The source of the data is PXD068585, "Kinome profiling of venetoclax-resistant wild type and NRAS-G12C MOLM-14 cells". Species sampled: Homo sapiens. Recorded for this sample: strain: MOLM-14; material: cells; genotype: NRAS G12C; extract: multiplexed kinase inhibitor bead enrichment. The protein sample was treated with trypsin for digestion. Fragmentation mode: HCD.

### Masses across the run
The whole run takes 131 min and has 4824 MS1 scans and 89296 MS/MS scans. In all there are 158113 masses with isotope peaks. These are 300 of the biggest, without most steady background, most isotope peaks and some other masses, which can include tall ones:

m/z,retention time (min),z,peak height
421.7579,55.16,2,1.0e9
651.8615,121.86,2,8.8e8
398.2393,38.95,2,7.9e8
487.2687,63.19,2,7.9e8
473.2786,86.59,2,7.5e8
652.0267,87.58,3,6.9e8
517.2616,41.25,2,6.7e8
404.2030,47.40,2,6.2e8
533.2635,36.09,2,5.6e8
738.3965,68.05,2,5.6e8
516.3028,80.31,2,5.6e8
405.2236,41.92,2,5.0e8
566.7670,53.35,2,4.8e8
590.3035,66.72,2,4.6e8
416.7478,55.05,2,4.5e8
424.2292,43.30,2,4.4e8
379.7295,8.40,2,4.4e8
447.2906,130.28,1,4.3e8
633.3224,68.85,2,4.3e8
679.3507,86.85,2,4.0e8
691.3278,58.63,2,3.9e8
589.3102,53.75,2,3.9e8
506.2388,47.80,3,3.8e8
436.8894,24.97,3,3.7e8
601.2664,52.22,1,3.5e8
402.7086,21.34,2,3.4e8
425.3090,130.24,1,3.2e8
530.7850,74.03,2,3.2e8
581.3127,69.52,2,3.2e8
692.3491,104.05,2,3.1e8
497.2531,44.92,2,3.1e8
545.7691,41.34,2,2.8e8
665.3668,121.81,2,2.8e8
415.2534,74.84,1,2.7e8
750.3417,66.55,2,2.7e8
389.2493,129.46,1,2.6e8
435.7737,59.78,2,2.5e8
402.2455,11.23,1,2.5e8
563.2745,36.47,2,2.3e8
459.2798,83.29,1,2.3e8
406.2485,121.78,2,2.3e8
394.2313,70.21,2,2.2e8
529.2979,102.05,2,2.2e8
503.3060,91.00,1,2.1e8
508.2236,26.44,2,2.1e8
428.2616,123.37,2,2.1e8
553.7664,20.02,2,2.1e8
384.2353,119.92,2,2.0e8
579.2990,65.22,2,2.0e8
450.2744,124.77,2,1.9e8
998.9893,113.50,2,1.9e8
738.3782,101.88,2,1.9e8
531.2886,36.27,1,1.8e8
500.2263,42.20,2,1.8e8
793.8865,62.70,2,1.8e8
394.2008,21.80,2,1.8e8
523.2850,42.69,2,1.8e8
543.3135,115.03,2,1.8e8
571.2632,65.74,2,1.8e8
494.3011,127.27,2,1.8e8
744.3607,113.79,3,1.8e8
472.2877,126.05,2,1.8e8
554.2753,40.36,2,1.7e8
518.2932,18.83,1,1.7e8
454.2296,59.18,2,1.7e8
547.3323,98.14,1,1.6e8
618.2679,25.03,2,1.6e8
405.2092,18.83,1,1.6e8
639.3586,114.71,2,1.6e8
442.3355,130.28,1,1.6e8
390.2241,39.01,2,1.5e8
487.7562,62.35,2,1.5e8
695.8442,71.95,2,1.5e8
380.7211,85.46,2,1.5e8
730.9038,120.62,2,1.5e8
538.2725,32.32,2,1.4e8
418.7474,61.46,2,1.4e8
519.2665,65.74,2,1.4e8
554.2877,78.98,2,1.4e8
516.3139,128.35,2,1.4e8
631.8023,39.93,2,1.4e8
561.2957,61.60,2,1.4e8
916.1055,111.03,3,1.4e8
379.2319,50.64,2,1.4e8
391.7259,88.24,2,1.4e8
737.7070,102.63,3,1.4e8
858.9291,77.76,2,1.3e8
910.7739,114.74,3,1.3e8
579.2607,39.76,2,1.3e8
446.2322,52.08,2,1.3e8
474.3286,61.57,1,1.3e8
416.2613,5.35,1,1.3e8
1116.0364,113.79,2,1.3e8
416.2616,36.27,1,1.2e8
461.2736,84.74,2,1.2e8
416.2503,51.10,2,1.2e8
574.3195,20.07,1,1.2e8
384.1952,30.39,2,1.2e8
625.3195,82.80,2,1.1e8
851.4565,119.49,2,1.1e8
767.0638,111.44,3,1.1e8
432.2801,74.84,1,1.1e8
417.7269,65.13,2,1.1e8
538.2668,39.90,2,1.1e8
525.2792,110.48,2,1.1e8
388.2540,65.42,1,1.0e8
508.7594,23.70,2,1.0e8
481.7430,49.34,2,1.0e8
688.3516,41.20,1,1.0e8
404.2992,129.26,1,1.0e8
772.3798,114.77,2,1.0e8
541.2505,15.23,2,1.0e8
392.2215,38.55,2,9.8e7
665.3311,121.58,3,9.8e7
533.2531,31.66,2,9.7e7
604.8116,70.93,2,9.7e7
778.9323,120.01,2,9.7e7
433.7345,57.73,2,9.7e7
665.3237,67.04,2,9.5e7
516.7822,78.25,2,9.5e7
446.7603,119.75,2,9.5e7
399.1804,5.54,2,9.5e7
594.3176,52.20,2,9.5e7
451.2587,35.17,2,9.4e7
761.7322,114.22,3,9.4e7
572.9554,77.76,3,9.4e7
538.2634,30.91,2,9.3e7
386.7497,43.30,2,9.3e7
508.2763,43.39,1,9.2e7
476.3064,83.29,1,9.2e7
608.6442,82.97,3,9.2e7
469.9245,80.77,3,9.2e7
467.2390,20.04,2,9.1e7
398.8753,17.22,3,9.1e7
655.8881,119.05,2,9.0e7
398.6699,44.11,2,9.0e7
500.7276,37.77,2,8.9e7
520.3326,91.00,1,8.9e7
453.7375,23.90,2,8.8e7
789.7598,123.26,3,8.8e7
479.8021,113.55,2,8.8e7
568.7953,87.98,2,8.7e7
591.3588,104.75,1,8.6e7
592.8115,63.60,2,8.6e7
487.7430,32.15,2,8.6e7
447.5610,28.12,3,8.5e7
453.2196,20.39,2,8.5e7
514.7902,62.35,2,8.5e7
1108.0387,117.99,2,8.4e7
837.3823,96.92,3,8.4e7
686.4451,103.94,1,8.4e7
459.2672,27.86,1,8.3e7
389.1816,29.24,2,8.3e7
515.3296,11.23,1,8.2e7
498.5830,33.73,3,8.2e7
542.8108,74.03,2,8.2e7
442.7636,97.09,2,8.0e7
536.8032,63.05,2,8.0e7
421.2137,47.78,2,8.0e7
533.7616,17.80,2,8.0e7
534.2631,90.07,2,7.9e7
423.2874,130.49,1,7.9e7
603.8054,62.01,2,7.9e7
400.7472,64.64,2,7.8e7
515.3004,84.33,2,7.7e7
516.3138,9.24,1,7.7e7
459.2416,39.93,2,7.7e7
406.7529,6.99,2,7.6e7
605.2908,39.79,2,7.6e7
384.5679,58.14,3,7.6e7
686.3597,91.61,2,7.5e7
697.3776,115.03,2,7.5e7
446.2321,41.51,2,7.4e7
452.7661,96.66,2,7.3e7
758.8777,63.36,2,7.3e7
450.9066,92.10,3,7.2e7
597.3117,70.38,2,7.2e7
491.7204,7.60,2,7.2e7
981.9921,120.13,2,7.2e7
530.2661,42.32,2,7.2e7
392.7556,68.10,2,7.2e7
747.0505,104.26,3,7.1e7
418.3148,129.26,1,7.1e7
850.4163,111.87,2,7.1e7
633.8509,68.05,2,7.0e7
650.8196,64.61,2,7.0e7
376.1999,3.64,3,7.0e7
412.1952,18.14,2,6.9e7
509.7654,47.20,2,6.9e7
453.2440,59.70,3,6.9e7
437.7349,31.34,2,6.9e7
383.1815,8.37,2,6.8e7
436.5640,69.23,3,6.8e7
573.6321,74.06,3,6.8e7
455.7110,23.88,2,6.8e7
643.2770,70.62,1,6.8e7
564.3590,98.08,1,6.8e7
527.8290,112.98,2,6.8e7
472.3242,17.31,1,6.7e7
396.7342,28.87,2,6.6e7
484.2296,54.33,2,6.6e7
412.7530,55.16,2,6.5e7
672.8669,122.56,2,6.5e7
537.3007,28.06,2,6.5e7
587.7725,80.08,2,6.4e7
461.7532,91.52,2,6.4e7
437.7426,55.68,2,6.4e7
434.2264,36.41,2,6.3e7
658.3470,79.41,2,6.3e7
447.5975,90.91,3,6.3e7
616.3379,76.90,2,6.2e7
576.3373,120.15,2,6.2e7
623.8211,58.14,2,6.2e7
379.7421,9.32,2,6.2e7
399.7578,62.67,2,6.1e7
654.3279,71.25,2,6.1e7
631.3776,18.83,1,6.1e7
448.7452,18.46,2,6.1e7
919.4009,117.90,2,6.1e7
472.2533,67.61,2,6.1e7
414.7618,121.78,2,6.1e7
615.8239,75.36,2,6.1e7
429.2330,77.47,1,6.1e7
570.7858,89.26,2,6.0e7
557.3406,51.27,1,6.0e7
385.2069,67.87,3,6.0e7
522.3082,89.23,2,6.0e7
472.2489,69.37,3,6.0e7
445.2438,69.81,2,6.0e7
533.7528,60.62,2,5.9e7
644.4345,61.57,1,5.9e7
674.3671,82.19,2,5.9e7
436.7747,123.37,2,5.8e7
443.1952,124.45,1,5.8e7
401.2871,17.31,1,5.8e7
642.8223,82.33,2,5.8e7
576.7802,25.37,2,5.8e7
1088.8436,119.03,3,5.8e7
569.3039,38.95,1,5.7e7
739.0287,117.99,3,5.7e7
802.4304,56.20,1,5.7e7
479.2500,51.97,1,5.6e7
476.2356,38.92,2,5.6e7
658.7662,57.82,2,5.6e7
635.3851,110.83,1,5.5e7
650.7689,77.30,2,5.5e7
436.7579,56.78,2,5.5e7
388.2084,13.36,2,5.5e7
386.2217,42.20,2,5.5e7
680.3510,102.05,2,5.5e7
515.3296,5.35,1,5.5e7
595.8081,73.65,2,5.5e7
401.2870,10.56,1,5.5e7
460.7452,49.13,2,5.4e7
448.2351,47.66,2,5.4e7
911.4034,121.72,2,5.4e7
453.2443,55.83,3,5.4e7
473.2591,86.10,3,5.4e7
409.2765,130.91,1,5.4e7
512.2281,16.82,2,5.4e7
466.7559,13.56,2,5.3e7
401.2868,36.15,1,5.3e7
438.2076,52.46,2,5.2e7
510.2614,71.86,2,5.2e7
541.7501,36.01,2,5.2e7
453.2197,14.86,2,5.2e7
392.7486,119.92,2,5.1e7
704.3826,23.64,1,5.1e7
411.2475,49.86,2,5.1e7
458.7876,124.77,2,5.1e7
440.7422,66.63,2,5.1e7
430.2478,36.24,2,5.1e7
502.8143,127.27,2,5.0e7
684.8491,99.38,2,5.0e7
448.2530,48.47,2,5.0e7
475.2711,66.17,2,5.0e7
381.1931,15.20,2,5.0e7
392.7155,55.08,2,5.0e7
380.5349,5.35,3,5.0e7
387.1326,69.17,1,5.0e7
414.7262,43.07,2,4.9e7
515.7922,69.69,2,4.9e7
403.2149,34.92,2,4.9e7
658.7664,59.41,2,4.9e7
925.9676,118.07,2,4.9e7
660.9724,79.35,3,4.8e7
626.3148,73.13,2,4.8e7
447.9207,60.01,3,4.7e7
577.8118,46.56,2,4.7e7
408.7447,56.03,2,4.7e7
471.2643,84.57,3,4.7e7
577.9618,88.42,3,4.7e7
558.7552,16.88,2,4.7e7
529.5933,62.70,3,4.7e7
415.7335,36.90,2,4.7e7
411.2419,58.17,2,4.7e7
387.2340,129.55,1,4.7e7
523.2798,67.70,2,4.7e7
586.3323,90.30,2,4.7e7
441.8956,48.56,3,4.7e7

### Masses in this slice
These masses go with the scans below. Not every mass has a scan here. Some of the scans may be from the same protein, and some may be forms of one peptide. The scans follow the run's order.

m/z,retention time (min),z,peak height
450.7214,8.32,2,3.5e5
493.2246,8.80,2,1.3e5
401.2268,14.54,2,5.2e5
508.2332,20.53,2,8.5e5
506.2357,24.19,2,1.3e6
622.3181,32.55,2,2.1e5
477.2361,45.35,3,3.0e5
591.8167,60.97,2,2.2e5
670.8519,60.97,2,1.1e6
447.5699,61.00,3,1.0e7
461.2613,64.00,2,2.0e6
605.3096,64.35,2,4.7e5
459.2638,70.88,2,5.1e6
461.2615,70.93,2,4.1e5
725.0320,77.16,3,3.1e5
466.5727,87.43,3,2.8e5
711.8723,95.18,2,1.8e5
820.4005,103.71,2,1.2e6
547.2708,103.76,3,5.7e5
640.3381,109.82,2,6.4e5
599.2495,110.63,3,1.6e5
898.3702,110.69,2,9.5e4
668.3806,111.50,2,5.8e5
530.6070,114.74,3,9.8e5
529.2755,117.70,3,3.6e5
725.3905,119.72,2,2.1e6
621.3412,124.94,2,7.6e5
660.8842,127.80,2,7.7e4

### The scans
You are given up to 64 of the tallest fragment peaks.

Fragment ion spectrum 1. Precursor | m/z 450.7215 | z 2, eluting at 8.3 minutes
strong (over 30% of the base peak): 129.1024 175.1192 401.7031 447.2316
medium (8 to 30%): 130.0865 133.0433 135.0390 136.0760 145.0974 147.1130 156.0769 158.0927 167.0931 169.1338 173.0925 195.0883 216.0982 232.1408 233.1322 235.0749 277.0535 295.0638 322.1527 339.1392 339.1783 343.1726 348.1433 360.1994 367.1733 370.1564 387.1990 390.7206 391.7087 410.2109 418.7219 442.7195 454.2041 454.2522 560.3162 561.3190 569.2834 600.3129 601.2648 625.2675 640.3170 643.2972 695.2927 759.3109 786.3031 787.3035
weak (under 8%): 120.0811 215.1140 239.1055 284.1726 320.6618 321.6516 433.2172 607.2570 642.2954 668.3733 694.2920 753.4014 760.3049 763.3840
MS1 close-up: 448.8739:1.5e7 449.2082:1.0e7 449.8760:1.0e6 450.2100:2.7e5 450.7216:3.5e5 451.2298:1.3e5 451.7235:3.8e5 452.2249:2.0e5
Ions assigned: 175.1192: y1+ +R, 454.2522: y4+ +HAA, 569.2834: y5+ +D, 640.3170: y6+ +A, 320.6618: y6++, 753.4014: y7+ +L, 158.0927: y1-NH3+, 233.1322: a2+, 418.7219: parent-CH4SO++
Interpretation: M[Oxidation]LADHAAR
Conf.: 99%
From: Exportin-1 (XPO1, O14980)

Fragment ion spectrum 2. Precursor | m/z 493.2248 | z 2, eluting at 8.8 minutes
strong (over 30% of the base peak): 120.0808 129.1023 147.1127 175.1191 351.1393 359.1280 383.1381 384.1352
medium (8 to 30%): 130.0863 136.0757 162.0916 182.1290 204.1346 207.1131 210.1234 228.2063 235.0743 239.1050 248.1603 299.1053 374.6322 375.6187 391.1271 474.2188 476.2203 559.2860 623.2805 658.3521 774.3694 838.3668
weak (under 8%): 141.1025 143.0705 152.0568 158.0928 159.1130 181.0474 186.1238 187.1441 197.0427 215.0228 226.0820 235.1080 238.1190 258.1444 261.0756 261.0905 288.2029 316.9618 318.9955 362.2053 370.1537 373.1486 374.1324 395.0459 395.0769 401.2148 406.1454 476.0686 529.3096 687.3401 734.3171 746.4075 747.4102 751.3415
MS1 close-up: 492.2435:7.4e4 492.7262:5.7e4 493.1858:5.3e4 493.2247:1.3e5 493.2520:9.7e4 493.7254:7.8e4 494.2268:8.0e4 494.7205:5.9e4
Ions assigned: 147.1127: y1+ +K, 248.1603: y2+ +T, 362.2053: y3+ +N, 623.2805: y5+ +NM[Oxidation], 751.3415: y6+ +Q, 838.3668: y7+ +S, 235.1080: b2+ +FS, 129.1023: y1-H2O+, 130.0863: y1-NH3+, 559.2860: y5-CH4SO+, 687.3401: y6-CH4SO+, 734.3171: y6-NH3+, 774.3694: y7-CH4SO+, 207.1131: a2+, 120.0808: imm F
Interpretation: FSQNM[Oxidation]NTK
Conf.: 99%
From: Exportin-1 (XPO1, O14980)

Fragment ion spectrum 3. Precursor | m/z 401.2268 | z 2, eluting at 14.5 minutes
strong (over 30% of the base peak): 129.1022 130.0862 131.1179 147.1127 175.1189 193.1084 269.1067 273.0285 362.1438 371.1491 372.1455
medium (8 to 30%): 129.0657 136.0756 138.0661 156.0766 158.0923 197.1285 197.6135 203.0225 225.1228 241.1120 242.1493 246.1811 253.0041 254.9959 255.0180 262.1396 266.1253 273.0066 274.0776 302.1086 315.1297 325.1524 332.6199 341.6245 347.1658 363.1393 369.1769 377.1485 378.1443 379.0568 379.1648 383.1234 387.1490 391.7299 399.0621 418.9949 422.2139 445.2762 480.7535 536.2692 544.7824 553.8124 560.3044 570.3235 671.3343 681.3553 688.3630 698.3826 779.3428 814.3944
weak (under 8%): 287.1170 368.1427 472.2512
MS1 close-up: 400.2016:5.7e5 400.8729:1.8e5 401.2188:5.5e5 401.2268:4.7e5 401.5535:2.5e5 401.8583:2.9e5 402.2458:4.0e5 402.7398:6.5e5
Ions assigned: 147.1127: y1+ +K, 246.1811: y2+ +V, 445.2762: y4+ +AQ, 560.3044: y5+ +D, 688.3630: y6+ +Q, 242.1493: b2+ +LQ, 129.1022: y1-H2O+, 130.0862: y1-NH3+, 671.3343: y6-NH3+, 225.1228: b2-NH3+
Interpretation: LQDAQVK
Conf.: 98%
From: Exportin-1 (XPO1, O14980)

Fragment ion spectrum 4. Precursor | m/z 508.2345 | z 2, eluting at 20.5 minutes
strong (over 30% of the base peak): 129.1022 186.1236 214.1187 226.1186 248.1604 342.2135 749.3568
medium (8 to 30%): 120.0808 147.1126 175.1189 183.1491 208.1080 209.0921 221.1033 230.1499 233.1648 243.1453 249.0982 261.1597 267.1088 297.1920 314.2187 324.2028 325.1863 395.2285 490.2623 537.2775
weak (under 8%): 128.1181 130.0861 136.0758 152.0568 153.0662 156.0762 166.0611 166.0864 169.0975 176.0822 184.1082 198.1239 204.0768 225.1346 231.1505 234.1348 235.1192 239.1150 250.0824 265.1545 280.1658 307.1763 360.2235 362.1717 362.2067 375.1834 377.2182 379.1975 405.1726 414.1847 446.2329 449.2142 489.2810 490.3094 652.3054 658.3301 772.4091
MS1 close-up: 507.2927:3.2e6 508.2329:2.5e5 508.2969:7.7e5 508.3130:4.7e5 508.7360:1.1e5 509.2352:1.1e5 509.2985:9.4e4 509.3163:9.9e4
Ions assigned: 175.1189: y1+ +R, 537.2775: y4+ +AW[Trp->Kynurenin]T, 652.3054: y5+ +D, 749.3568: y6+ +P, 375.1834: y6++, 267.1088: b2+ +EH, 449.2142: y3-NH3+, 249.0982: b2-H2O+, 239.1150: a2+
Interpretation: EHPDAW[Trp->Kynurenin]TR
Conf.: 85%
From: Exportin-1 (XPO1, O14980)

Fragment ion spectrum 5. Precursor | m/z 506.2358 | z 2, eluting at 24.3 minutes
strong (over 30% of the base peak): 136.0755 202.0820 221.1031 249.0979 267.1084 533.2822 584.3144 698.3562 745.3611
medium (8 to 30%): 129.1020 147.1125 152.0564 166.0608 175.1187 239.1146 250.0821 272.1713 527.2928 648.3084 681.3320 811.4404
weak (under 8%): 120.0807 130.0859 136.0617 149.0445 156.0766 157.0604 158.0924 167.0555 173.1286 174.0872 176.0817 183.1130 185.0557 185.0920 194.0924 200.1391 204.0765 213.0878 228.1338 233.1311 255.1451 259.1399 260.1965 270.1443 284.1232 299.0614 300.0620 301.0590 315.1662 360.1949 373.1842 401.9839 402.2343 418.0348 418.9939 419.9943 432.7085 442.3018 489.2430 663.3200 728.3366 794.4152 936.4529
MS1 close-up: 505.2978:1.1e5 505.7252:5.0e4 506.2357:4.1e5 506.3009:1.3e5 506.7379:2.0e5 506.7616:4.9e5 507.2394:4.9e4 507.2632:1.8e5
Compared with scan 4, this peptide measures about 4.00 Da lighter. Recurring here: that scan's b2+ and y1+. Shifted by that mass, divided by the ion's charge: scan 4's y4+ to 533.2822, y5+ to 648.3084, y6+ to 745.3611, y6++ to 373.1842.
Ions assigned: 175.1187: y1+ +R, 533.2822: y4+ +AWT, 648.3084: y5+ +D, 745.3611: y6+ +P, 373.1842: y6++, 267.1084: b2+ +EH, 158.0924: y1-NH3+, 259.1399: y2-NH3+, 728.3366: y6-NH3+, 432.7085: y7-H2O++, 249.0979: b2-H2O+, 239.1146: a2+, 284.1232: internal-PDA
Interpretation: EHPDAWTR
Conf.: 99%
From: Exportin-1 (XPO1, O14980)

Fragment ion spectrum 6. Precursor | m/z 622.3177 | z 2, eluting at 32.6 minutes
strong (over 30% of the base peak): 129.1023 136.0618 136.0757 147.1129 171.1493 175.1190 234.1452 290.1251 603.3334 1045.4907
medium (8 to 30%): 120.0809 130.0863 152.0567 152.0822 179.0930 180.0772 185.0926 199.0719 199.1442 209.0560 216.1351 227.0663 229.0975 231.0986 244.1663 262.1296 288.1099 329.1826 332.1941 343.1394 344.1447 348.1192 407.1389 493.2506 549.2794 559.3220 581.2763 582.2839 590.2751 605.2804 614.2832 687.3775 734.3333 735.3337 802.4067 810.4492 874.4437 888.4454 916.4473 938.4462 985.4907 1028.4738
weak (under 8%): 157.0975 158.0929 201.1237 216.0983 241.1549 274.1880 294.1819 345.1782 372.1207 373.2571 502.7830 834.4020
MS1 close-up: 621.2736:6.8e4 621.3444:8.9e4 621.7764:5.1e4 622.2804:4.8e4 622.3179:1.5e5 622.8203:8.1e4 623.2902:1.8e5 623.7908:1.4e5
Ions assigned: 175.1190: y1+ +R, 274.1880: y2+ +V, 373.2571: y3+ +V, 559.3220: y5+ +GE, 687.3775: y6+ +Q, 802.4067: y7+ +D, 916.4473: y8+ +N, 1045.4907: y9+ +E, 199.1442: b2+ +VV, 158.0929: y1-NH3+, 1028.4738: y9-NH3+, 171.1493: a2+
Interpretation: VVENDQGEVVR
Conf.: 99%
From: Exportin-1 (XPO1, O14980)

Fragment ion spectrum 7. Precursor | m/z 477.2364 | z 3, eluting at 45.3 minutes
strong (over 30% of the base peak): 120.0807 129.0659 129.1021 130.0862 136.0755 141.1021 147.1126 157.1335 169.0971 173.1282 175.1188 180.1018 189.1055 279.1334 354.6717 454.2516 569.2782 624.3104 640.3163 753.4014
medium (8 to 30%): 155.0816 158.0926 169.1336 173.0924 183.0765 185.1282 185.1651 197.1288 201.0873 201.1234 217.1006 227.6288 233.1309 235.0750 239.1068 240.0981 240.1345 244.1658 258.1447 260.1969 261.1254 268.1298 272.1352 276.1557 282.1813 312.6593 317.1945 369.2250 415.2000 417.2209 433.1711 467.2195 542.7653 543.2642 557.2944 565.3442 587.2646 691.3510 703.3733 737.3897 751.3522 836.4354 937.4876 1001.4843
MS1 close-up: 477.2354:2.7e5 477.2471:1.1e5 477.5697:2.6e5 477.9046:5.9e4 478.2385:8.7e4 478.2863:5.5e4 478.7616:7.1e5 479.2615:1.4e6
Compared with scan 1, the neutral mass is about 529.26 Da heavier. The peaks in common include scan 1's y1+, y4+, y5+, y6+ and y7+.
Ions assigned: 175.1188: y1+ +R, 317.1945: y3+ +AA, 454.2516: y4+ +H, 227.6288: y4++, 569.2782: y5+ +D, 640.3163: y6+ +A, 753.4014: y7+ +L, 1001.4843: y9+ +TM[Oxidation], 169.0971: b2+ +PA, 282.1813: b3+ +I, 158.0926: y1-NH3+, 836.4354: y8-CH4SO+, 937.4876: y9-CH4SO+, 141.1021: a2+
Interpretation: PAIM[Oxidation]TM[Oxidation]LADHAAR
Conf.: 99%
From: Exportin-1 (XPO1, O14980)

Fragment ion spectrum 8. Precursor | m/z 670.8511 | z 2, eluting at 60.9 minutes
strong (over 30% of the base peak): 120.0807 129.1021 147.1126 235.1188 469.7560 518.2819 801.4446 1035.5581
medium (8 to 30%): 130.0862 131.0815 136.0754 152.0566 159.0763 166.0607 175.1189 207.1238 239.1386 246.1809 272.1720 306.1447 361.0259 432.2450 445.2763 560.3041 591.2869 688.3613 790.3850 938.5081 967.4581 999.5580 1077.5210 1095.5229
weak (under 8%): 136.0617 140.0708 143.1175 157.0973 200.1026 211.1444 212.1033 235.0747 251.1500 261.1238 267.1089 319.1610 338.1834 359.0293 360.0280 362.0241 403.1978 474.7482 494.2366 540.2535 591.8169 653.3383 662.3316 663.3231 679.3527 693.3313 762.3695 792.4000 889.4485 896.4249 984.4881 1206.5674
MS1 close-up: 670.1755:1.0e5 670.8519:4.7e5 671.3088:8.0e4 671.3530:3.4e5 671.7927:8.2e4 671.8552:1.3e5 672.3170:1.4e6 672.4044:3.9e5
Against scan 3, this peptide measures about 539.25 Da heavier. The peaks in common include that scan's y1+, y2+, y4+, y5+ and y6+.
Ions assigned: 147.1126: y1+ +K, 246.1809: y2+ +V, 445.2763: y4+ +AQ, 560.3041: y5+ +D, 688.3613: y6+ +Q, 801.4446: y7+ +L, 938.5081: y8+ +H, 469.7560: y8++, 1035.5581: y9+ +P, 518.2819: y9++, 591.8169: y10++ +F, 159.0763: b2+ +SA, 306.1447: b3+ +F, 403.1978: b4+ +P, 540.2535: b5+ +H, 653.3383: b6+ +L, 896.4249: b8+ +QD, 967.4581: b9+ +A, 1095.5229: b10+ +Q, 129.1021: y1-H2O+, 130.0862: y1-NH3+, 131.0815: a2+, 662.3316: parent-NH3++, 200.1026: internal-AQ, 207.1238: internal-PH-CO, 235.1188: internal-PH, 251.1500: internal-HL, 494.2366: internal-HLQD, 591.2869: internal-PHLQD, 120.0807: imm F
Interpretation: SAFPHLQDAQVK
Conf.: 99%
From: Exportin-1 (XPO1, O14980)

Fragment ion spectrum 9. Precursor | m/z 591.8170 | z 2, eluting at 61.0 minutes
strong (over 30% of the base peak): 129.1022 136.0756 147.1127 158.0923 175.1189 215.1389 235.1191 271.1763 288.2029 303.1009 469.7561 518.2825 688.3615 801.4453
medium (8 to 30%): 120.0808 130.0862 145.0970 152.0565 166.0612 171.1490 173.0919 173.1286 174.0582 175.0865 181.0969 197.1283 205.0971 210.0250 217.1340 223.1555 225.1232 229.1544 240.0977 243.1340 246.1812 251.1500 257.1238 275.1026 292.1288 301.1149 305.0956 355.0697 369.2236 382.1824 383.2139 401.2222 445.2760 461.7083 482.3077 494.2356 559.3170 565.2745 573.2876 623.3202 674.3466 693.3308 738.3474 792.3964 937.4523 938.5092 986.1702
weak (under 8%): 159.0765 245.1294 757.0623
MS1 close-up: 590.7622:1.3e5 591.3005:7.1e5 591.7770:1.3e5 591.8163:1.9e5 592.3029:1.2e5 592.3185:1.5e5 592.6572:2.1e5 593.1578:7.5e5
Against scan 8, this peptide measures about 158.07 Da lighter. The two peak together, so the shorter may have broken off the longer in the ion source. The peaks in common include scan 8's y1+, y2+, y4+, y6+, y7+, y8+, y8++ and y9++. Shifted by that mass: scan 8's b4+ to 245.1294 (b2+ here), b5+ to 382.1824 (b3+ here), b10+ to 937.4523 (b8+ here).
Ions assigned: 147.1127: y1+ +K, 246.1812: y2+ +V, 445.2760: y4+ +AQ, 688.3615: y6+ +QD, 801.4453: y7+ +L, 401.2222: y7++, 938.5092: y8+ +H, 469.7561: y8++, 518.2825: y9++ +P, 245.1294: b2+ +FP, 382.1824: b3+ +H, 937.4523: b8+, 129.1022: y1-H2O+, 130.0862: y1-NH3+, 229.1544: y2-NH3+, 217.1340: a2+, 494.2356: internal-HLQD, 120.0808: imm F
Interpretation: FPHLQDAQVK
Conf.: 99%
From: Exportin-1 (XPO1, O14980)

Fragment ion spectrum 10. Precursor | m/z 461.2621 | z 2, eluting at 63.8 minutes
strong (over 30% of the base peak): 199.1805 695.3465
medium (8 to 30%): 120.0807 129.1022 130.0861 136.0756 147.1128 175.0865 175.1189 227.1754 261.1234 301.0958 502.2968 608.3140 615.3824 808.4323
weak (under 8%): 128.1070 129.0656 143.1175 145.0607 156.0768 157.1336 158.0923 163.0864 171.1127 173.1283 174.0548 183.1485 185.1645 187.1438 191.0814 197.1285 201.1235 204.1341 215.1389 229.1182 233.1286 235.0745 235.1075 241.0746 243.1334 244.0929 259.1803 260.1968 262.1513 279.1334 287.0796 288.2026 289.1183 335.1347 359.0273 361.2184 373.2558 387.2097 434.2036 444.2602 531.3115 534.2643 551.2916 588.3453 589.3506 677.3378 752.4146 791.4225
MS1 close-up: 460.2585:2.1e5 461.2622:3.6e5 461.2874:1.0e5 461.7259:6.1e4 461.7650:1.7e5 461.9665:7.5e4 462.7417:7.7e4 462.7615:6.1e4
Ions assigned: 175.1189: y1+ +R, 262.1513: y2+ +S, 361.2184: y3+ +V, 551.2916: y4+ +W[Trp->Kynurenin], 608.3140: y5+ +G, 695.3465: y6+ +S, 808.4323: y7+ +I, 227.1754: b2+ +LI, 158.0923: y1-NH3+, 534.2643: y4-NH3+, 677.3378: y6-H2O+, 199.1805: a2+, 145.0607: internal-SG, 173.1283: internal-IS-CO, 201.1235: internal-IS, 335.1347: internal-SGW[Trp->Kynurenin], 434.2036: internal-SGW[Trp->Kynurenin]V
Interpretation: LISGW[Trp->Kynurenin]VSR
Conf.: 90%
From: Exportin-1 (XPO1, O14980)

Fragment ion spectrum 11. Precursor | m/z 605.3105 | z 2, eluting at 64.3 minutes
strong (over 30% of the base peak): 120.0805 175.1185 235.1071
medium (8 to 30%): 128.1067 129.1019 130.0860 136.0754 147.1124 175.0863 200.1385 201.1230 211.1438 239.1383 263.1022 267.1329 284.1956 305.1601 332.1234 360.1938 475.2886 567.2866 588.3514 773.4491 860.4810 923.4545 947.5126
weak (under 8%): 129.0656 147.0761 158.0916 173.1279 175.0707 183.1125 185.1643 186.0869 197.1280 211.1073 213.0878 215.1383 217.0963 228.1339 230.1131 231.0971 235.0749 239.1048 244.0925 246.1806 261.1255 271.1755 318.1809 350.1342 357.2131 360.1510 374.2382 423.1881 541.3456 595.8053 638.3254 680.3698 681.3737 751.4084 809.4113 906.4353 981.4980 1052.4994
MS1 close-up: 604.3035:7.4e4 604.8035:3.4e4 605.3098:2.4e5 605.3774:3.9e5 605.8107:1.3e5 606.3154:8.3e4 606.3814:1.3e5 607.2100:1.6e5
Ions assigned: 147.1124: y1+ +K, 246.1806: y2+ +V, 374.2382: y3+ +Q, 475.2886: y4+ +T, 773.4491: y7+ +GQI, 860.4810: y8+ +S, 947.5126: y9+ +S, 263.1022: b2+ +DF, 350.1342: b3+ +S, 129.1019: y1-H2O+, 130.0860: y1-NH3+, 357.2131: y3-NH3+, 332.1234: b3-H2O+, 235.1071: a2+, 147.0761: internal-SS-CO, 158.0916: internal-GQ-CO, 175.0707: internal-SS, 186.0869: internal-GQ, 197.1280: internal-IT-H2O, 200.1385: internal-QV-CO, 215.1383: internal-IT, 228.1339: internal-QV, 230.1131: internal-TQ, 360.1510: internal-SSGQ, 120.0805: imm F
Interpretation: DFSSGQITQVK
Conf.: 99%
From: Exportin-1 (XPO1, O14980)

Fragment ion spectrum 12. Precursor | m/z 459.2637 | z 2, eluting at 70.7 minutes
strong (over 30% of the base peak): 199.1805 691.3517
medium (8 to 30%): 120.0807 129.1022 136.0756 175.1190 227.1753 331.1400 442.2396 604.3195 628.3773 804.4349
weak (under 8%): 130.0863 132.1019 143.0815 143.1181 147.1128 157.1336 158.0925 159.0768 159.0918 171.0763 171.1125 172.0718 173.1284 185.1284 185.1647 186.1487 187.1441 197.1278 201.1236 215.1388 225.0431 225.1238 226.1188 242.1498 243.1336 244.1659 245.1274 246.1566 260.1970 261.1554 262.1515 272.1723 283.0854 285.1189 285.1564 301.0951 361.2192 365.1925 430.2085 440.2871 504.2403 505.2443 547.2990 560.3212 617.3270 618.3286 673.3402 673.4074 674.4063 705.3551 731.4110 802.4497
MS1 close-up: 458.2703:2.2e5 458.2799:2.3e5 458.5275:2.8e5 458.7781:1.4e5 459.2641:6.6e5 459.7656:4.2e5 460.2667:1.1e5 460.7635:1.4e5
Relative to scan 10, the neutral mass is about 4.00 Da lighter. The peaks in common include that scan's b2+, y1+, y2+ and y3+. Shifted by that mass: scan 10's y4+ to 547.2990, y5+ to 604.3195, y6+ to 691.3517, y7+ to 804.4349.
Ions assigned: 175.1190: y1+ +R, 262.1515: y2+ +S, 361.2192: y3+ +V, 547.2990: y4+ +W, 604.3195: y5+ +G, 691.3517: y6+ +S, 804.4349: y7+ +I, 227.1753: b2+ +LI, 158.0925: y1-NH3+, 245.1274: y2-NH3+, 673.3402: y6-H2O+, 199.1805: a2+, 173.1284: internal-IS-CO, 201.1236: internal-IS, 331.1400: internal-SGW, 430.2085: internal-SGWV, 159.0918: imm W
Interpretation: LISGWVSR
Conf.: 99%
From: Exportin-1 (XPO1, O14980)

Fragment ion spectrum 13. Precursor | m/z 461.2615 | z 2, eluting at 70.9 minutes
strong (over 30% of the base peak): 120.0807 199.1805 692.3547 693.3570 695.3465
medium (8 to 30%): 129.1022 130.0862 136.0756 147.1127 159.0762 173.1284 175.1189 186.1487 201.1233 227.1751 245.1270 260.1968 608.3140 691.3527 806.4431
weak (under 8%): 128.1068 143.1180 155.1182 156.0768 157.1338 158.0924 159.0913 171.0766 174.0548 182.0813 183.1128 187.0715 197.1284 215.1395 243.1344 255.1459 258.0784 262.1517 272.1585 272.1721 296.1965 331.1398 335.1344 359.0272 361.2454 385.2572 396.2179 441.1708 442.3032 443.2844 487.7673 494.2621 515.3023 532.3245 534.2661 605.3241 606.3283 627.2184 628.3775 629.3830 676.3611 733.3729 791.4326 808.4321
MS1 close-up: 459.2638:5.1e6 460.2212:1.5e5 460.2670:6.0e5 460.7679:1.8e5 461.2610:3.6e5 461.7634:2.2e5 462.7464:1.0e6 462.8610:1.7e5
Same precursor as scan 10, but 7 min later. The peaks in common include that scan's b2+, y1+, y2+, y5+, y6+ and y7+.
Ions assigned: 175.1189: y1+ +R, 262.1517: y2+ +S, 608.3140: y5+ +GW[Trp->Kynurenin]V, 695.3465: y6+ +S, 808.4321: y7+ +I, 227.1751: b2+ +LI, 158.0924: y1-NH3+, 245.1270: y2-NH3+, 534.2661: y4-NH3+, 296.1965: b3-H2O+, 199.1805: a2+, 335.1344: internal-SGW[Trp->Kynurenin], 159.0913: imm W
Interpretation: LISGW[Trp->Kynurenin]VSR
Conf.: 85%
From: Exportin-1 (XPO1, O14980)

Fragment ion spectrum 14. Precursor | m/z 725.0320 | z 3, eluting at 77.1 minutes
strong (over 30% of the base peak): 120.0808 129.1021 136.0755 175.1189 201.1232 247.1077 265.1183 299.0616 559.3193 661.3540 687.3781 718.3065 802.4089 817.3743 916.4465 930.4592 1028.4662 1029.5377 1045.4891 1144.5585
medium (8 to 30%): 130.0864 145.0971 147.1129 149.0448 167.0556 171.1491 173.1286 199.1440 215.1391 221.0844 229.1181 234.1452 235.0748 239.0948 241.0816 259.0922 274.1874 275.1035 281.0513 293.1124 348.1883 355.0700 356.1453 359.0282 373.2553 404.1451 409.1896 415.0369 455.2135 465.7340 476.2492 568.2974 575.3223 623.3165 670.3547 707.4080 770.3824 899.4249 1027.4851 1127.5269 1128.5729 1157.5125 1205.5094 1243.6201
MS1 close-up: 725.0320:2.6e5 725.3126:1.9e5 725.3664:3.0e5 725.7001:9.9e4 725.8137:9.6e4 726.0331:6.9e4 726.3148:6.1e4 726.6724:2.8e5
Compared with scan 6, this peptide measures about 929.45 Da heavier. Recurring here: that scan's y1+, y2+, y3+, y5+, y6+, y7+, y8+ and y9+.
Ions assigned: 175.1189: y1+ +R, 274.1874: y2+ +V, 373.2553: y3+ +V, 559.3193: y5+ +GE, 687.3781: y6+ +Q, 802.4089: y7+ +D, 916.4465: y8+ +N, 1045.4891: y9+ +E, 1144.5585: y10+ +V, 1243.6201: y11+ +V, 235.0748: b2+ +M[Dioxidation]A, 718.3065: b6+, 817.3743: b7+ +V, 409.1896: b7++, 930.4592: b8+ +L, 465.7340: b8++, 670.3547: y6-NH3+, 899.4249: y8-NH3+, 1027.4851: y9-H2O+, 1028.4662: y9-NH3+, 1127.5269: y10-NH3+, 171.1491: internal-VV-CO, 199.1440: internal-VV, 201.1232: internal-EV-CO, 229.1181: internal-EV, 241.0816: internal-EE-H2O, 259.0922: internal-EE, 356.1453: internal-PEE, 455.2135: internal-PEEV, 568.2974: internal-PEEVL
Interpretation: M[Dioxidation]AKPEEVLVVENDQGEVVR
Conf.: 85%
From: Exportin-1 (XPO1, O14980)

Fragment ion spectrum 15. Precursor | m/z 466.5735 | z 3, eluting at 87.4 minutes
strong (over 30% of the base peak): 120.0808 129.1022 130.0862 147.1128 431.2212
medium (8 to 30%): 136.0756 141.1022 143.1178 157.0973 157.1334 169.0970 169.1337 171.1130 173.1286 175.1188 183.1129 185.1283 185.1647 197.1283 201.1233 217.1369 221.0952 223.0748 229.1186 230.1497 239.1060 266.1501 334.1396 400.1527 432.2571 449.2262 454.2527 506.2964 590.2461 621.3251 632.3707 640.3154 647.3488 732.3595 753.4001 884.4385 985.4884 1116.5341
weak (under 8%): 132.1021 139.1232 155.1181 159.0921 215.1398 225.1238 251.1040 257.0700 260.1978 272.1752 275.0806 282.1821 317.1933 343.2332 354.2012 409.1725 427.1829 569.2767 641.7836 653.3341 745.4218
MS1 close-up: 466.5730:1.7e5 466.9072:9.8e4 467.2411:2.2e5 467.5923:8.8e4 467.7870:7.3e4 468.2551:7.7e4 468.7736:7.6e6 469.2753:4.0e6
Compared with scan 7, the neutral mass is about 31.99 Da lighter. Recurring here: scan 7's b2+, b3+, y1+, y3+, y4+, y5+, y6+ and y7+.
Ions assigned: 175.1188: y1+ +R, 317.1933: y3+ +AA, 454.2527: y4+ +H, 569.2767: y5+ +D, 640.3154: y6+ +A, 753.4001: y7+ +L, 884.4385: y8+ +M, 985.4884: y9+ +T, 1116.5341: y10+ +M, 169.0970: b2+ +PA, 282.1821: b3+ +I, 141.1022: a2+
Interpretation: PAIMTMLADHAAR
Conf.: 99%
From: Exportin-1 (XPO1, O14980)

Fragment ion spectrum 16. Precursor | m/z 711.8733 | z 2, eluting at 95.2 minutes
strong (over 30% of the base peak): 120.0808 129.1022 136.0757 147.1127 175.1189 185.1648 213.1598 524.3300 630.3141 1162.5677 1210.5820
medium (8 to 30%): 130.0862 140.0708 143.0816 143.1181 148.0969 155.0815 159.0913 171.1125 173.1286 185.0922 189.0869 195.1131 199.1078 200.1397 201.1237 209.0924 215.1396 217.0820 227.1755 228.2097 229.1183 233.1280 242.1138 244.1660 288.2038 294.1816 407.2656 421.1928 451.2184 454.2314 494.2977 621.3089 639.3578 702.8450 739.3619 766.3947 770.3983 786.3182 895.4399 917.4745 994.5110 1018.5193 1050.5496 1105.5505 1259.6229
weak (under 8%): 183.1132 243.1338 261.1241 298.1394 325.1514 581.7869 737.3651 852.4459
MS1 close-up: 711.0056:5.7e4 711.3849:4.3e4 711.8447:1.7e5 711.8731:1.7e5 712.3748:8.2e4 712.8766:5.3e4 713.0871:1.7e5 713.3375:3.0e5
Ions assigned: 147.1127: y1+ +K, 294.1816: y2+ +F, 407.2656: y3+ +I, 766.3947: y6+ +ETE, 895.4399: y7+ +E, 994.5110: y8+ +V, 1210.5820: y10+ +SE, 213.1598: b2+ +LV, 129.1022: y1-H2O+, 130.0862: y1-NH3+, 1105.5505: y9-H2O+, 185.1648: a2+, 120.0808: imm F
Interpretation: LVSEVEETEIFK
Conf.: 99%
From: Exportin-1 (XPO1, O14980)

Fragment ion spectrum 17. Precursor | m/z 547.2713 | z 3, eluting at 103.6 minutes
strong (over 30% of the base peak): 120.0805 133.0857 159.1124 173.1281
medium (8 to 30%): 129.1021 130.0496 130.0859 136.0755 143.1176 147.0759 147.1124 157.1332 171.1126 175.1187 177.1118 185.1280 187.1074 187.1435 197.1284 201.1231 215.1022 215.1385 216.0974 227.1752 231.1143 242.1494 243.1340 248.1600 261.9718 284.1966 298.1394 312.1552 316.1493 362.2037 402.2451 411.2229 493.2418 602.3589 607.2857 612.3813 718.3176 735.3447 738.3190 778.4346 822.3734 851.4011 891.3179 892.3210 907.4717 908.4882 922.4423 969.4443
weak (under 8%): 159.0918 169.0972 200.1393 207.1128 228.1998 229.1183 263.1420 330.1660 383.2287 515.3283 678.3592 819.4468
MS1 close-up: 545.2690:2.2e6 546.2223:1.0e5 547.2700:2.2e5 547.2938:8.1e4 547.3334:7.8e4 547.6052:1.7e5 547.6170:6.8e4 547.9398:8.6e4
Compared with scan 2, the neutral mass is about 654.36 Da heavier. Shared peaks include that scan's y1+, y2+ and y3+.
Ions assigned: 147.1124: y1+ +K, 248.1600: y2+ +T, 362.2037: y3+ +N, 493.2418: y4+ +M, 607.2857: y5+ +N, 735.3447: y6+ +Q, 822.3734: y7+ +S, 969.4443: y8+ +F, 215.1022: b2+ +VD, 316.1493: b3+ +T, 129.1021: y1-H2O+, 130.0859: y1-NH3+, 718.3176: y6-NH3+, 298.1394: b3-H2O+, 411.2229: b4-H2O+, 187.1074: a2+, 312.1552: internal-DTI-H2O, 330.1660: internal-DTI, 120.0805: imm F
Interpretation: VDTILEFSQNMNTK
Conf.: 99%
From: Exportin-1 (XPO1, O14980)

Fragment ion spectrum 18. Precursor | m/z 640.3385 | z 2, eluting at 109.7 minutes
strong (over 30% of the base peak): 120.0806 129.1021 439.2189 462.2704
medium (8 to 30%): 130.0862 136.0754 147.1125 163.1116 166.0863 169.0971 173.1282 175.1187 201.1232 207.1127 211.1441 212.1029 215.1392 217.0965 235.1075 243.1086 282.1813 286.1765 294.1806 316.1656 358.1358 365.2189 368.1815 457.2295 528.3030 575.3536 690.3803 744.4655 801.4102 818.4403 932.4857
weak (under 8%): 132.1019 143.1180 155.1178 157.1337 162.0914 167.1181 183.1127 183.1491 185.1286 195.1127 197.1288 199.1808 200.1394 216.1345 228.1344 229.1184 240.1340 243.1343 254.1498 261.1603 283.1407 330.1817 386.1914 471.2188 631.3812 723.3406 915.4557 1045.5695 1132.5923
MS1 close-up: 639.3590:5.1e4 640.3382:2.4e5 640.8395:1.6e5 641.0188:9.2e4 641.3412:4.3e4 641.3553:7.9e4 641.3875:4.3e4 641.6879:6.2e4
Ions assigned: 147.1125: y1+ +K, 294.1806: y2+ +F, 365.2189: y3+ +A, 462.2704: y4+ +P, 575.3536: y5+ +I, 690.3803: y6+ +D, 818.4403: y7+ +Q, 932.4857: y8+ +N, 1045.5695: y9+ +L, 1132.5923: y10+ +S, 235.1075: b2+ +FS, 915.4557: b8+, 129.1021: y1-H2O+, 130.0862: y1-NH3+, 801.4102: y7-NH3+, 217.0965: b2-H2O+, 330.1817: b3-H2O+, 207.1127: a2+, 169.0971: internal-PA, 173.1282: internal-SL-CO, 183.1127: internal-SL-H2O, 183.1491: internal-IP-CO, 200.1394: internal-LN-CO, 201.1232: internal-SL, 211.1441: internal-IP, 228.1344: internal-LN, 229.1184: internal-DI, 243.1086: internal-NQ, 282.1813: internal-IPA, 316.1656: internal-PAF, 358.1358: internal-NQD, 471.2188: internal-LNQD, 120.0806: imm F
Interpretation: FSLNQDIPAFK
Conf.: 99%
From: Exportin-1 (XPO1, O14980)

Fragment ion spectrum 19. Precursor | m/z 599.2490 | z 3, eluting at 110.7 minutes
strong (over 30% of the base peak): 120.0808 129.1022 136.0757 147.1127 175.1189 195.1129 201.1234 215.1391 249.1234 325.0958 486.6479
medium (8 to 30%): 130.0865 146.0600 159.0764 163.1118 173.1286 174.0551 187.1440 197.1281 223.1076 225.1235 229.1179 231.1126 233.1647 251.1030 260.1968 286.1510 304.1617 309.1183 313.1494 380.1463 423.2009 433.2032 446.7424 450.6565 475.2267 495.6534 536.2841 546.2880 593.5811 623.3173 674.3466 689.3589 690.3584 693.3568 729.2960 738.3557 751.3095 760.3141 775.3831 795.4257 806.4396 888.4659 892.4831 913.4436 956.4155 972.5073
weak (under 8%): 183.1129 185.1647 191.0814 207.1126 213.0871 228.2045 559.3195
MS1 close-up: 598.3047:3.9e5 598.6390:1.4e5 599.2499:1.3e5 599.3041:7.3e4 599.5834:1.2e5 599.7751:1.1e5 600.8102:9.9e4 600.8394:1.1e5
Ions assigned: 175.1189: y1+ +R, 304.1617: y2+ +E, 433.2032: y3+ +E, 546.2880: y4+ +L, 693.3568: y5+ +F, 806.4396: y6+ +L, 760.3141: y13++, 286.1510: y2-H2O+, 751.3095: y13-H2O++, 249.1234: a2+, 120.0808: imm F
Interpretation: EFAGEDTSDLFLEER with a calcium ion in place of two protons (+37.947 Da); the site is not settled
Conf.: 90%
From: Exportin-1 (XPO1, O14980)

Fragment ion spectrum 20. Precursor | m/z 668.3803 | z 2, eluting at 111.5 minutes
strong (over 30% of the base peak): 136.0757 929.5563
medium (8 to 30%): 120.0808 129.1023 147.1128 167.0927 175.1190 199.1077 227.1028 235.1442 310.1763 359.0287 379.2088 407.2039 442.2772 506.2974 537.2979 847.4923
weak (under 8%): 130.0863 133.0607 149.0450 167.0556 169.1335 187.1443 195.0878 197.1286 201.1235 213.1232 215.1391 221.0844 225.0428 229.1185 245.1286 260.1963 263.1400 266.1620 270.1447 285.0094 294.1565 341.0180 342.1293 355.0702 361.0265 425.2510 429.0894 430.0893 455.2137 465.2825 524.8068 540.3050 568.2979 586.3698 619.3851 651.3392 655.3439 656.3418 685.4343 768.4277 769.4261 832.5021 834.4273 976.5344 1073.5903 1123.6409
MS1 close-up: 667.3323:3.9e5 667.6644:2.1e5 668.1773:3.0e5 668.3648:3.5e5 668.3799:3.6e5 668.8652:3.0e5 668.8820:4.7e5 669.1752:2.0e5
Ions assigned: 175.1190: y1+ +R, 586.3698: y5+, 685.4343: y6+ +V, 832.5021: y7+ +F, 929.5563: y8+ +P, 465.2825: y8++, 1123.6409: y10+ +GH, 213.1232: b2+ +[Acetyl]-AV, 270.1447: b3+ +G, 407.2039: b4+ +H, 379.2088: a4+, 294.1565: internal-VGH, 120.0808: imm F
Interpretation: [Acetyl]-AVGHPFVIQLGR
Conf.: 85%
From: Exportin-1 (XPO1, O14980)

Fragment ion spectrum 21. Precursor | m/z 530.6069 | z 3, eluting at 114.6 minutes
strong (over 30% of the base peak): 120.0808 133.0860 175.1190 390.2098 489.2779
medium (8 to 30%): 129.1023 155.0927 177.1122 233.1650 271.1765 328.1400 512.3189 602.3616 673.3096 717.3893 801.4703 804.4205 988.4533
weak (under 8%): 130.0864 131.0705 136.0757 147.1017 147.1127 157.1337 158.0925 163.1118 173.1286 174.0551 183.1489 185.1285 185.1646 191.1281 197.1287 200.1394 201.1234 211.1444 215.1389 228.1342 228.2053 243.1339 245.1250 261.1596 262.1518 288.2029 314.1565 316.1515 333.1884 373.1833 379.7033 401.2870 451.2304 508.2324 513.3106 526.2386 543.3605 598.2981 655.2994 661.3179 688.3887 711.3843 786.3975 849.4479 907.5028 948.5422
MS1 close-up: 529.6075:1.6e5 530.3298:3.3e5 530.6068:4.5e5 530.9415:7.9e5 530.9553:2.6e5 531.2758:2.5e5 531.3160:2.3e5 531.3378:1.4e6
Ions assigned: 175.1190: y1+ +R, 262.1518: y2+ +S, 333.1884: y3+ +A, 390.2098: y4+ +G, 489.2779: y5+ +V, 602.3616: y6+ +I, 717.3893: y7+ +D, 804.4205: y8+ +S, 328.1400: b2+ +HW[Trp->Kynurenin], 526.2386: b4+ +PT, 673.3096: b5+ +F, 786.3975: b6+ +I, 988.4533: b8+ +SD, 158.0925: y1-NH3+, 245.1250: y2-NH3+, 373.1833: y4-NH3+, 508.2324: b4-H2O+, 655.2994: b5-H2O+, 173.1286: internal-IS-CO, 201.1234: internal-IS, 228.1342: internal-VGA, 233.1650: internal-FI-CO, 261.1596: internal-FI, 316.1515: internal-ISD, 661.3179: internal-PTFISD, 120.0808: imm F
Interpretation: HW[Trp->Kynurenin]PTFISDIVGASR
Conf.: 90%
From: Exportin-1 (XPO1, O14980)

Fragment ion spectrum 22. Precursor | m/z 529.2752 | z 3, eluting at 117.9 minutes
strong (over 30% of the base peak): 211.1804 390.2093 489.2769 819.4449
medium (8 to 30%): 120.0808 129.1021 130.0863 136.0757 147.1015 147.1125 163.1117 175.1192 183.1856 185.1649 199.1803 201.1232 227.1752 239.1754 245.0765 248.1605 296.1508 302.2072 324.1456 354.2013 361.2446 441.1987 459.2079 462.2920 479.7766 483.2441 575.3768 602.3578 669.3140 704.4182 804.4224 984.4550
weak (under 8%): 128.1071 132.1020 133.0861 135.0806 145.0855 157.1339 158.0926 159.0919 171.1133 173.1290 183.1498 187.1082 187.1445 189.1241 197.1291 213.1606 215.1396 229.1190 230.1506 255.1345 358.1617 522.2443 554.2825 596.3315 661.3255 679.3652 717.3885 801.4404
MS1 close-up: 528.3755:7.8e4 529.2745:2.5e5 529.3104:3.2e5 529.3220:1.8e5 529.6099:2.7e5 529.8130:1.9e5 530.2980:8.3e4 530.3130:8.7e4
Compared with scan 21, the neutral mass is about 4.00 Da lighter. Recurring here: scan 21's y1+, y4+, y5+, y6+, y7+ and y8+. Moved by the same mass: scan 21's b2+ to 324.1456, b4+ to 522.2443, b5+ to 669.3140, b8+ to 984.4550.
Ions assigned: 175.1192: y1+ +R, 390.2093: y4+ +GAS, 489.2769: y5+ +V, 602.3578: y6+ +I, 717.3885: y7+ +D, 804.4224: y8+ +S, 324.1456: b2+ +HW, 522.2443: b4+ +PT, 669.3140: b5+ +F, 984.4550: b8+ +ISD, 158.0926: y1-NH3+, 296.1508: a2+, 120.0808: imm F, 159.0919: imm W
Interpretation: HWPTFISDIVGASR
Conf.: 99%
From: Exportin-1 (XPO1, O14980)

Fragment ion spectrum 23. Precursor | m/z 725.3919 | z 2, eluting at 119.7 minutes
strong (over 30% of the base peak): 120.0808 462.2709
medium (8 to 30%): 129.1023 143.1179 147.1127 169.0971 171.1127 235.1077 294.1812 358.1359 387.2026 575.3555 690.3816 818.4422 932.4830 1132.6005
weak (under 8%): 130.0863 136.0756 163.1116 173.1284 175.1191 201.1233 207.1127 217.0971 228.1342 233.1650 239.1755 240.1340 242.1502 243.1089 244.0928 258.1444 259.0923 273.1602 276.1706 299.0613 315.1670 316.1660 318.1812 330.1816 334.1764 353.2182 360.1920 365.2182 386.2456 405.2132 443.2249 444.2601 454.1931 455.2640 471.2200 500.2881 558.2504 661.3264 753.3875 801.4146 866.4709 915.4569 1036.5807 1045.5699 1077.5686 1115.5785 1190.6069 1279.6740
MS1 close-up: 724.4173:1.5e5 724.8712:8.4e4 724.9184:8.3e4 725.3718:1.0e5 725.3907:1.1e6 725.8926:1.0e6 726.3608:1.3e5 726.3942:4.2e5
Compared with scan 18, this peptide measures about 170.11 Da heavier. Shared peaks include scan 18's y3+, y4+, y5+, y6+, y7+, y8+, y9+ and y10+. Moved by the same mass: scan 18's b2+ to 405.2132 (b4+ here).
Ions assigned: 147.1127: y1+ +K, 294.1812: y2+ +F, 365.2182: y3+ +A, 462.2709: y4+ +P, 575.3555: y5+ +I, 690.3816: y6+ +D, 818.4422: y7+ +Q, 932.4830: y8+ +N, 1045.5699: y9+ +L, 1132.6005: y10+ +S, 1279.6740: y11+ +F, 171.1127: b2+ +GL, 318.1812: b3+ +F, 405.2132: b4+ +S, 129.1023: y1-H2O+, 130.0863: y1-NH3+, 276.1706: y2-H2O+, 444.2601: y4-H2O+, 801.4146: y7-NH3+, 915.4569: y8-NH3+, 1115.5785: y10-NH3+, 387.2026: b4-H2O+, 500.2881: b5-H2O+, 143.1179: a2+, 169.0971: internal-PA, 173.1284: internal-SL-CO, 201.1233: internal-SL, 207.1127: internal-FS-CO, 217.0971: internal-FS-H2O, 228.1342: internal-LN, 235.1077: internal-FS, 243.1089: internal-NQ, 244.0928: internal-QD, 315.1670: internal-SLN, 316.1660: internal-PAF, 358.1359: internal-NQD, 443.2249: internal-SLNQ, 471.2200: internal-LNQD, 120.0808: imm F
Interpretation: GLFSLNQDIPAFK
Conf.: 99%
From: Exportin-1 (XPO1, O14980)

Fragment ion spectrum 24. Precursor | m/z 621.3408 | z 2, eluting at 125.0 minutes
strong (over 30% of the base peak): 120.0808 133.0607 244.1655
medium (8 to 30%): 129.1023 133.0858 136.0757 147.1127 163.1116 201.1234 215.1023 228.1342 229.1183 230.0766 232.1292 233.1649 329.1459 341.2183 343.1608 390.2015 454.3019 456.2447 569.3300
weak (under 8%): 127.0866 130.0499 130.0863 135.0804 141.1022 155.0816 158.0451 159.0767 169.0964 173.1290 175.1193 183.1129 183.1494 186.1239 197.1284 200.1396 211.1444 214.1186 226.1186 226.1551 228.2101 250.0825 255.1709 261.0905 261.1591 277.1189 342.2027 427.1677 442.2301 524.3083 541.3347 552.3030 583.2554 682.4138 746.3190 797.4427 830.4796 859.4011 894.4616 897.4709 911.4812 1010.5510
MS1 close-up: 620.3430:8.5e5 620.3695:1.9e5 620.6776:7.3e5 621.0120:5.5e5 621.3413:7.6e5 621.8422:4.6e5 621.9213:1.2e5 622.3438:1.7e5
Ions assigned: 133.0607: y1+ +N, 232.1292: y2+ +V, 229.1183: b2+ +LD, 342.2027: b3+ +I, 456.2447: b4+ +N, 569.3300: b5+ +L, 682.4138: b6+ +L, 797.4427: b7+ +D, 911.4812: b8+ +N, 1010.5510: b9+ +V, 214.1186: y2-H2O+, 215.1023: y2-NH3+, 552.3030: b5-NH3+, 894.4616: b8-NH3+, 201.1234: a2+, 541.3347: a5+, 329.1459: internal-DNV, 341.2183: internal-INL, 343.1608: internal-DIN, 442.2301: internal-LDNV, 454.3019: internal-INLL
Interpretation: LDINLLDNVVN
Conf.: 99%
From: Exportin-1 (XPO1, O14980)

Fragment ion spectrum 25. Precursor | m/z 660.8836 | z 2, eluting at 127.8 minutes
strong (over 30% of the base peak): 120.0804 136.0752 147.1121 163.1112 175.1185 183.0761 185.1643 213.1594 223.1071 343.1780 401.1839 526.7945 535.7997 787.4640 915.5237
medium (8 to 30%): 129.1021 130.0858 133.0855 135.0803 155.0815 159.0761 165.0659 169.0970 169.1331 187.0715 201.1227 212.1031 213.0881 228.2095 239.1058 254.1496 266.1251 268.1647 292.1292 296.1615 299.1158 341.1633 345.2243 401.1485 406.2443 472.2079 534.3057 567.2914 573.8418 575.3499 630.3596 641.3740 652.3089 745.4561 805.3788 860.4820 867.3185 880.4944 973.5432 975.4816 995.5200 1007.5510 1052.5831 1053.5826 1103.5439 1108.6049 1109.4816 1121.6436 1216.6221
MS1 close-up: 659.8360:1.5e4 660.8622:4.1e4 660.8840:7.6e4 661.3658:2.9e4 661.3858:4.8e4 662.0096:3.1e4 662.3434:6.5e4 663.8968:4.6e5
Ions assigned: 147.1121: y1+ +K, 567.2914: y4+ +W[Oxidation]AF, 880.4944: y7+ +SII, 995.5200: y8+ +D, 1108.6049: y9+ +L, 213.1594: b2+ +LV, 129.1021: y1-H2O+, 130.0858: y1-NH3+, 185.1643: a2+, 120.0804: imm F
Interpretation: LVLDSIIW[Oxidation]AFK
Conf.: 65%
From: Exportin-1 (XPO1, O14980), if the peptide is right

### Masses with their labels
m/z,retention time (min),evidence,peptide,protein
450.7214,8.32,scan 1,M[Oxidation]LADHAAR,XPO1
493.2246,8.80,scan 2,FSQNM[Oxidation]NTK,XPO1
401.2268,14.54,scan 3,LQDAQVK,XPO1
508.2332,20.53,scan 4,EHPDAW[Trp->Kynurenin]TR,XPO1
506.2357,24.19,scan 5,EHPDAWTR,XPO1
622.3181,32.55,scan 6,VVENDQGEVVR,XPO1
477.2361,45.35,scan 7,PAIM[Oxidation]TM[Oxidation]LADHAAR,XPO1
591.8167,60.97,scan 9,FPHLQDAQVK,XPO1
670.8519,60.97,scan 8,SAFPHLQDAQVK,XPO1
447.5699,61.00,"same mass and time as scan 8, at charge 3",SAFPHLQDAQVK,XPO1
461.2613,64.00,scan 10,LISGW[Trp->Kynurenin]VSR,XPO1
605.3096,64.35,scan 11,DFSSGQITQVK,XPO1
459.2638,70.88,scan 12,LISGWVSR,XPO1
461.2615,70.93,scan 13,LISGW[Trp->Kynurenin]VSR,XPO1
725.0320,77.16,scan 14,M[Dioxidation]AKPEEVLVVENDQGEVVR,XPO1
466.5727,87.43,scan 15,PAIMTMLADHAAR,XPO1
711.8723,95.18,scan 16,LVSEVEETEIFK,XPO1
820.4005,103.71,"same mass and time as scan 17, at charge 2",VDTILEFSQNMNTK,XPO1
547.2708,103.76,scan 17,VDTILEFSQNMNTK,XPO1
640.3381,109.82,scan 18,FSLNQDIPAFK,XPO1
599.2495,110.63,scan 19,EFAGEDTSDLFLEER with a calcium ion in place of two protons (+37.947 Da); the site is not settled,XPO1
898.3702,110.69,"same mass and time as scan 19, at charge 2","EFAGEDTSDLFLEER and a calcium ion in place of two protons (+37.947 Da), position not fixed by the fragments",XPO1
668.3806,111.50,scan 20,[Acetyl]-AVGHPFVIQLGR,XPO1
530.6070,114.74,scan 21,HW[Trp->Kynurenin]PTFISDIVGASR,XPO1
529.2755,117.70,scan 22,HWPTFISDIVGASR,XPO1
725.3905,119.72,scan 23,GLFSLNQDIPAFK,XPO1
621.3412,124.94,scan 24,LDINLLDNVVN,XPO1
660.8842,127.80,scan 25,LVLDSIIW[Oxidation]AFK (uncertain),"XPO1, if the peptide is right"

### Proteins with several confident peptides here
- Scans 1, 2, 3, 4, 5, 6, 7, 8, 9, 10, 11, 12, 13, 14, 15, 16, 17, 18, 19, 20, 21, 22, 23 and 24: 19 peptides of Exportin-1 (XPO1, O14980). These scans cover residues 2-14, 23-33, 55-76, 145-158, 180-190, 356-367, 424-442, 701-712, 758-765, 984-995, 1000-1012 and 1024-1038 of its 1071 residues. Scan 25 may belong here too.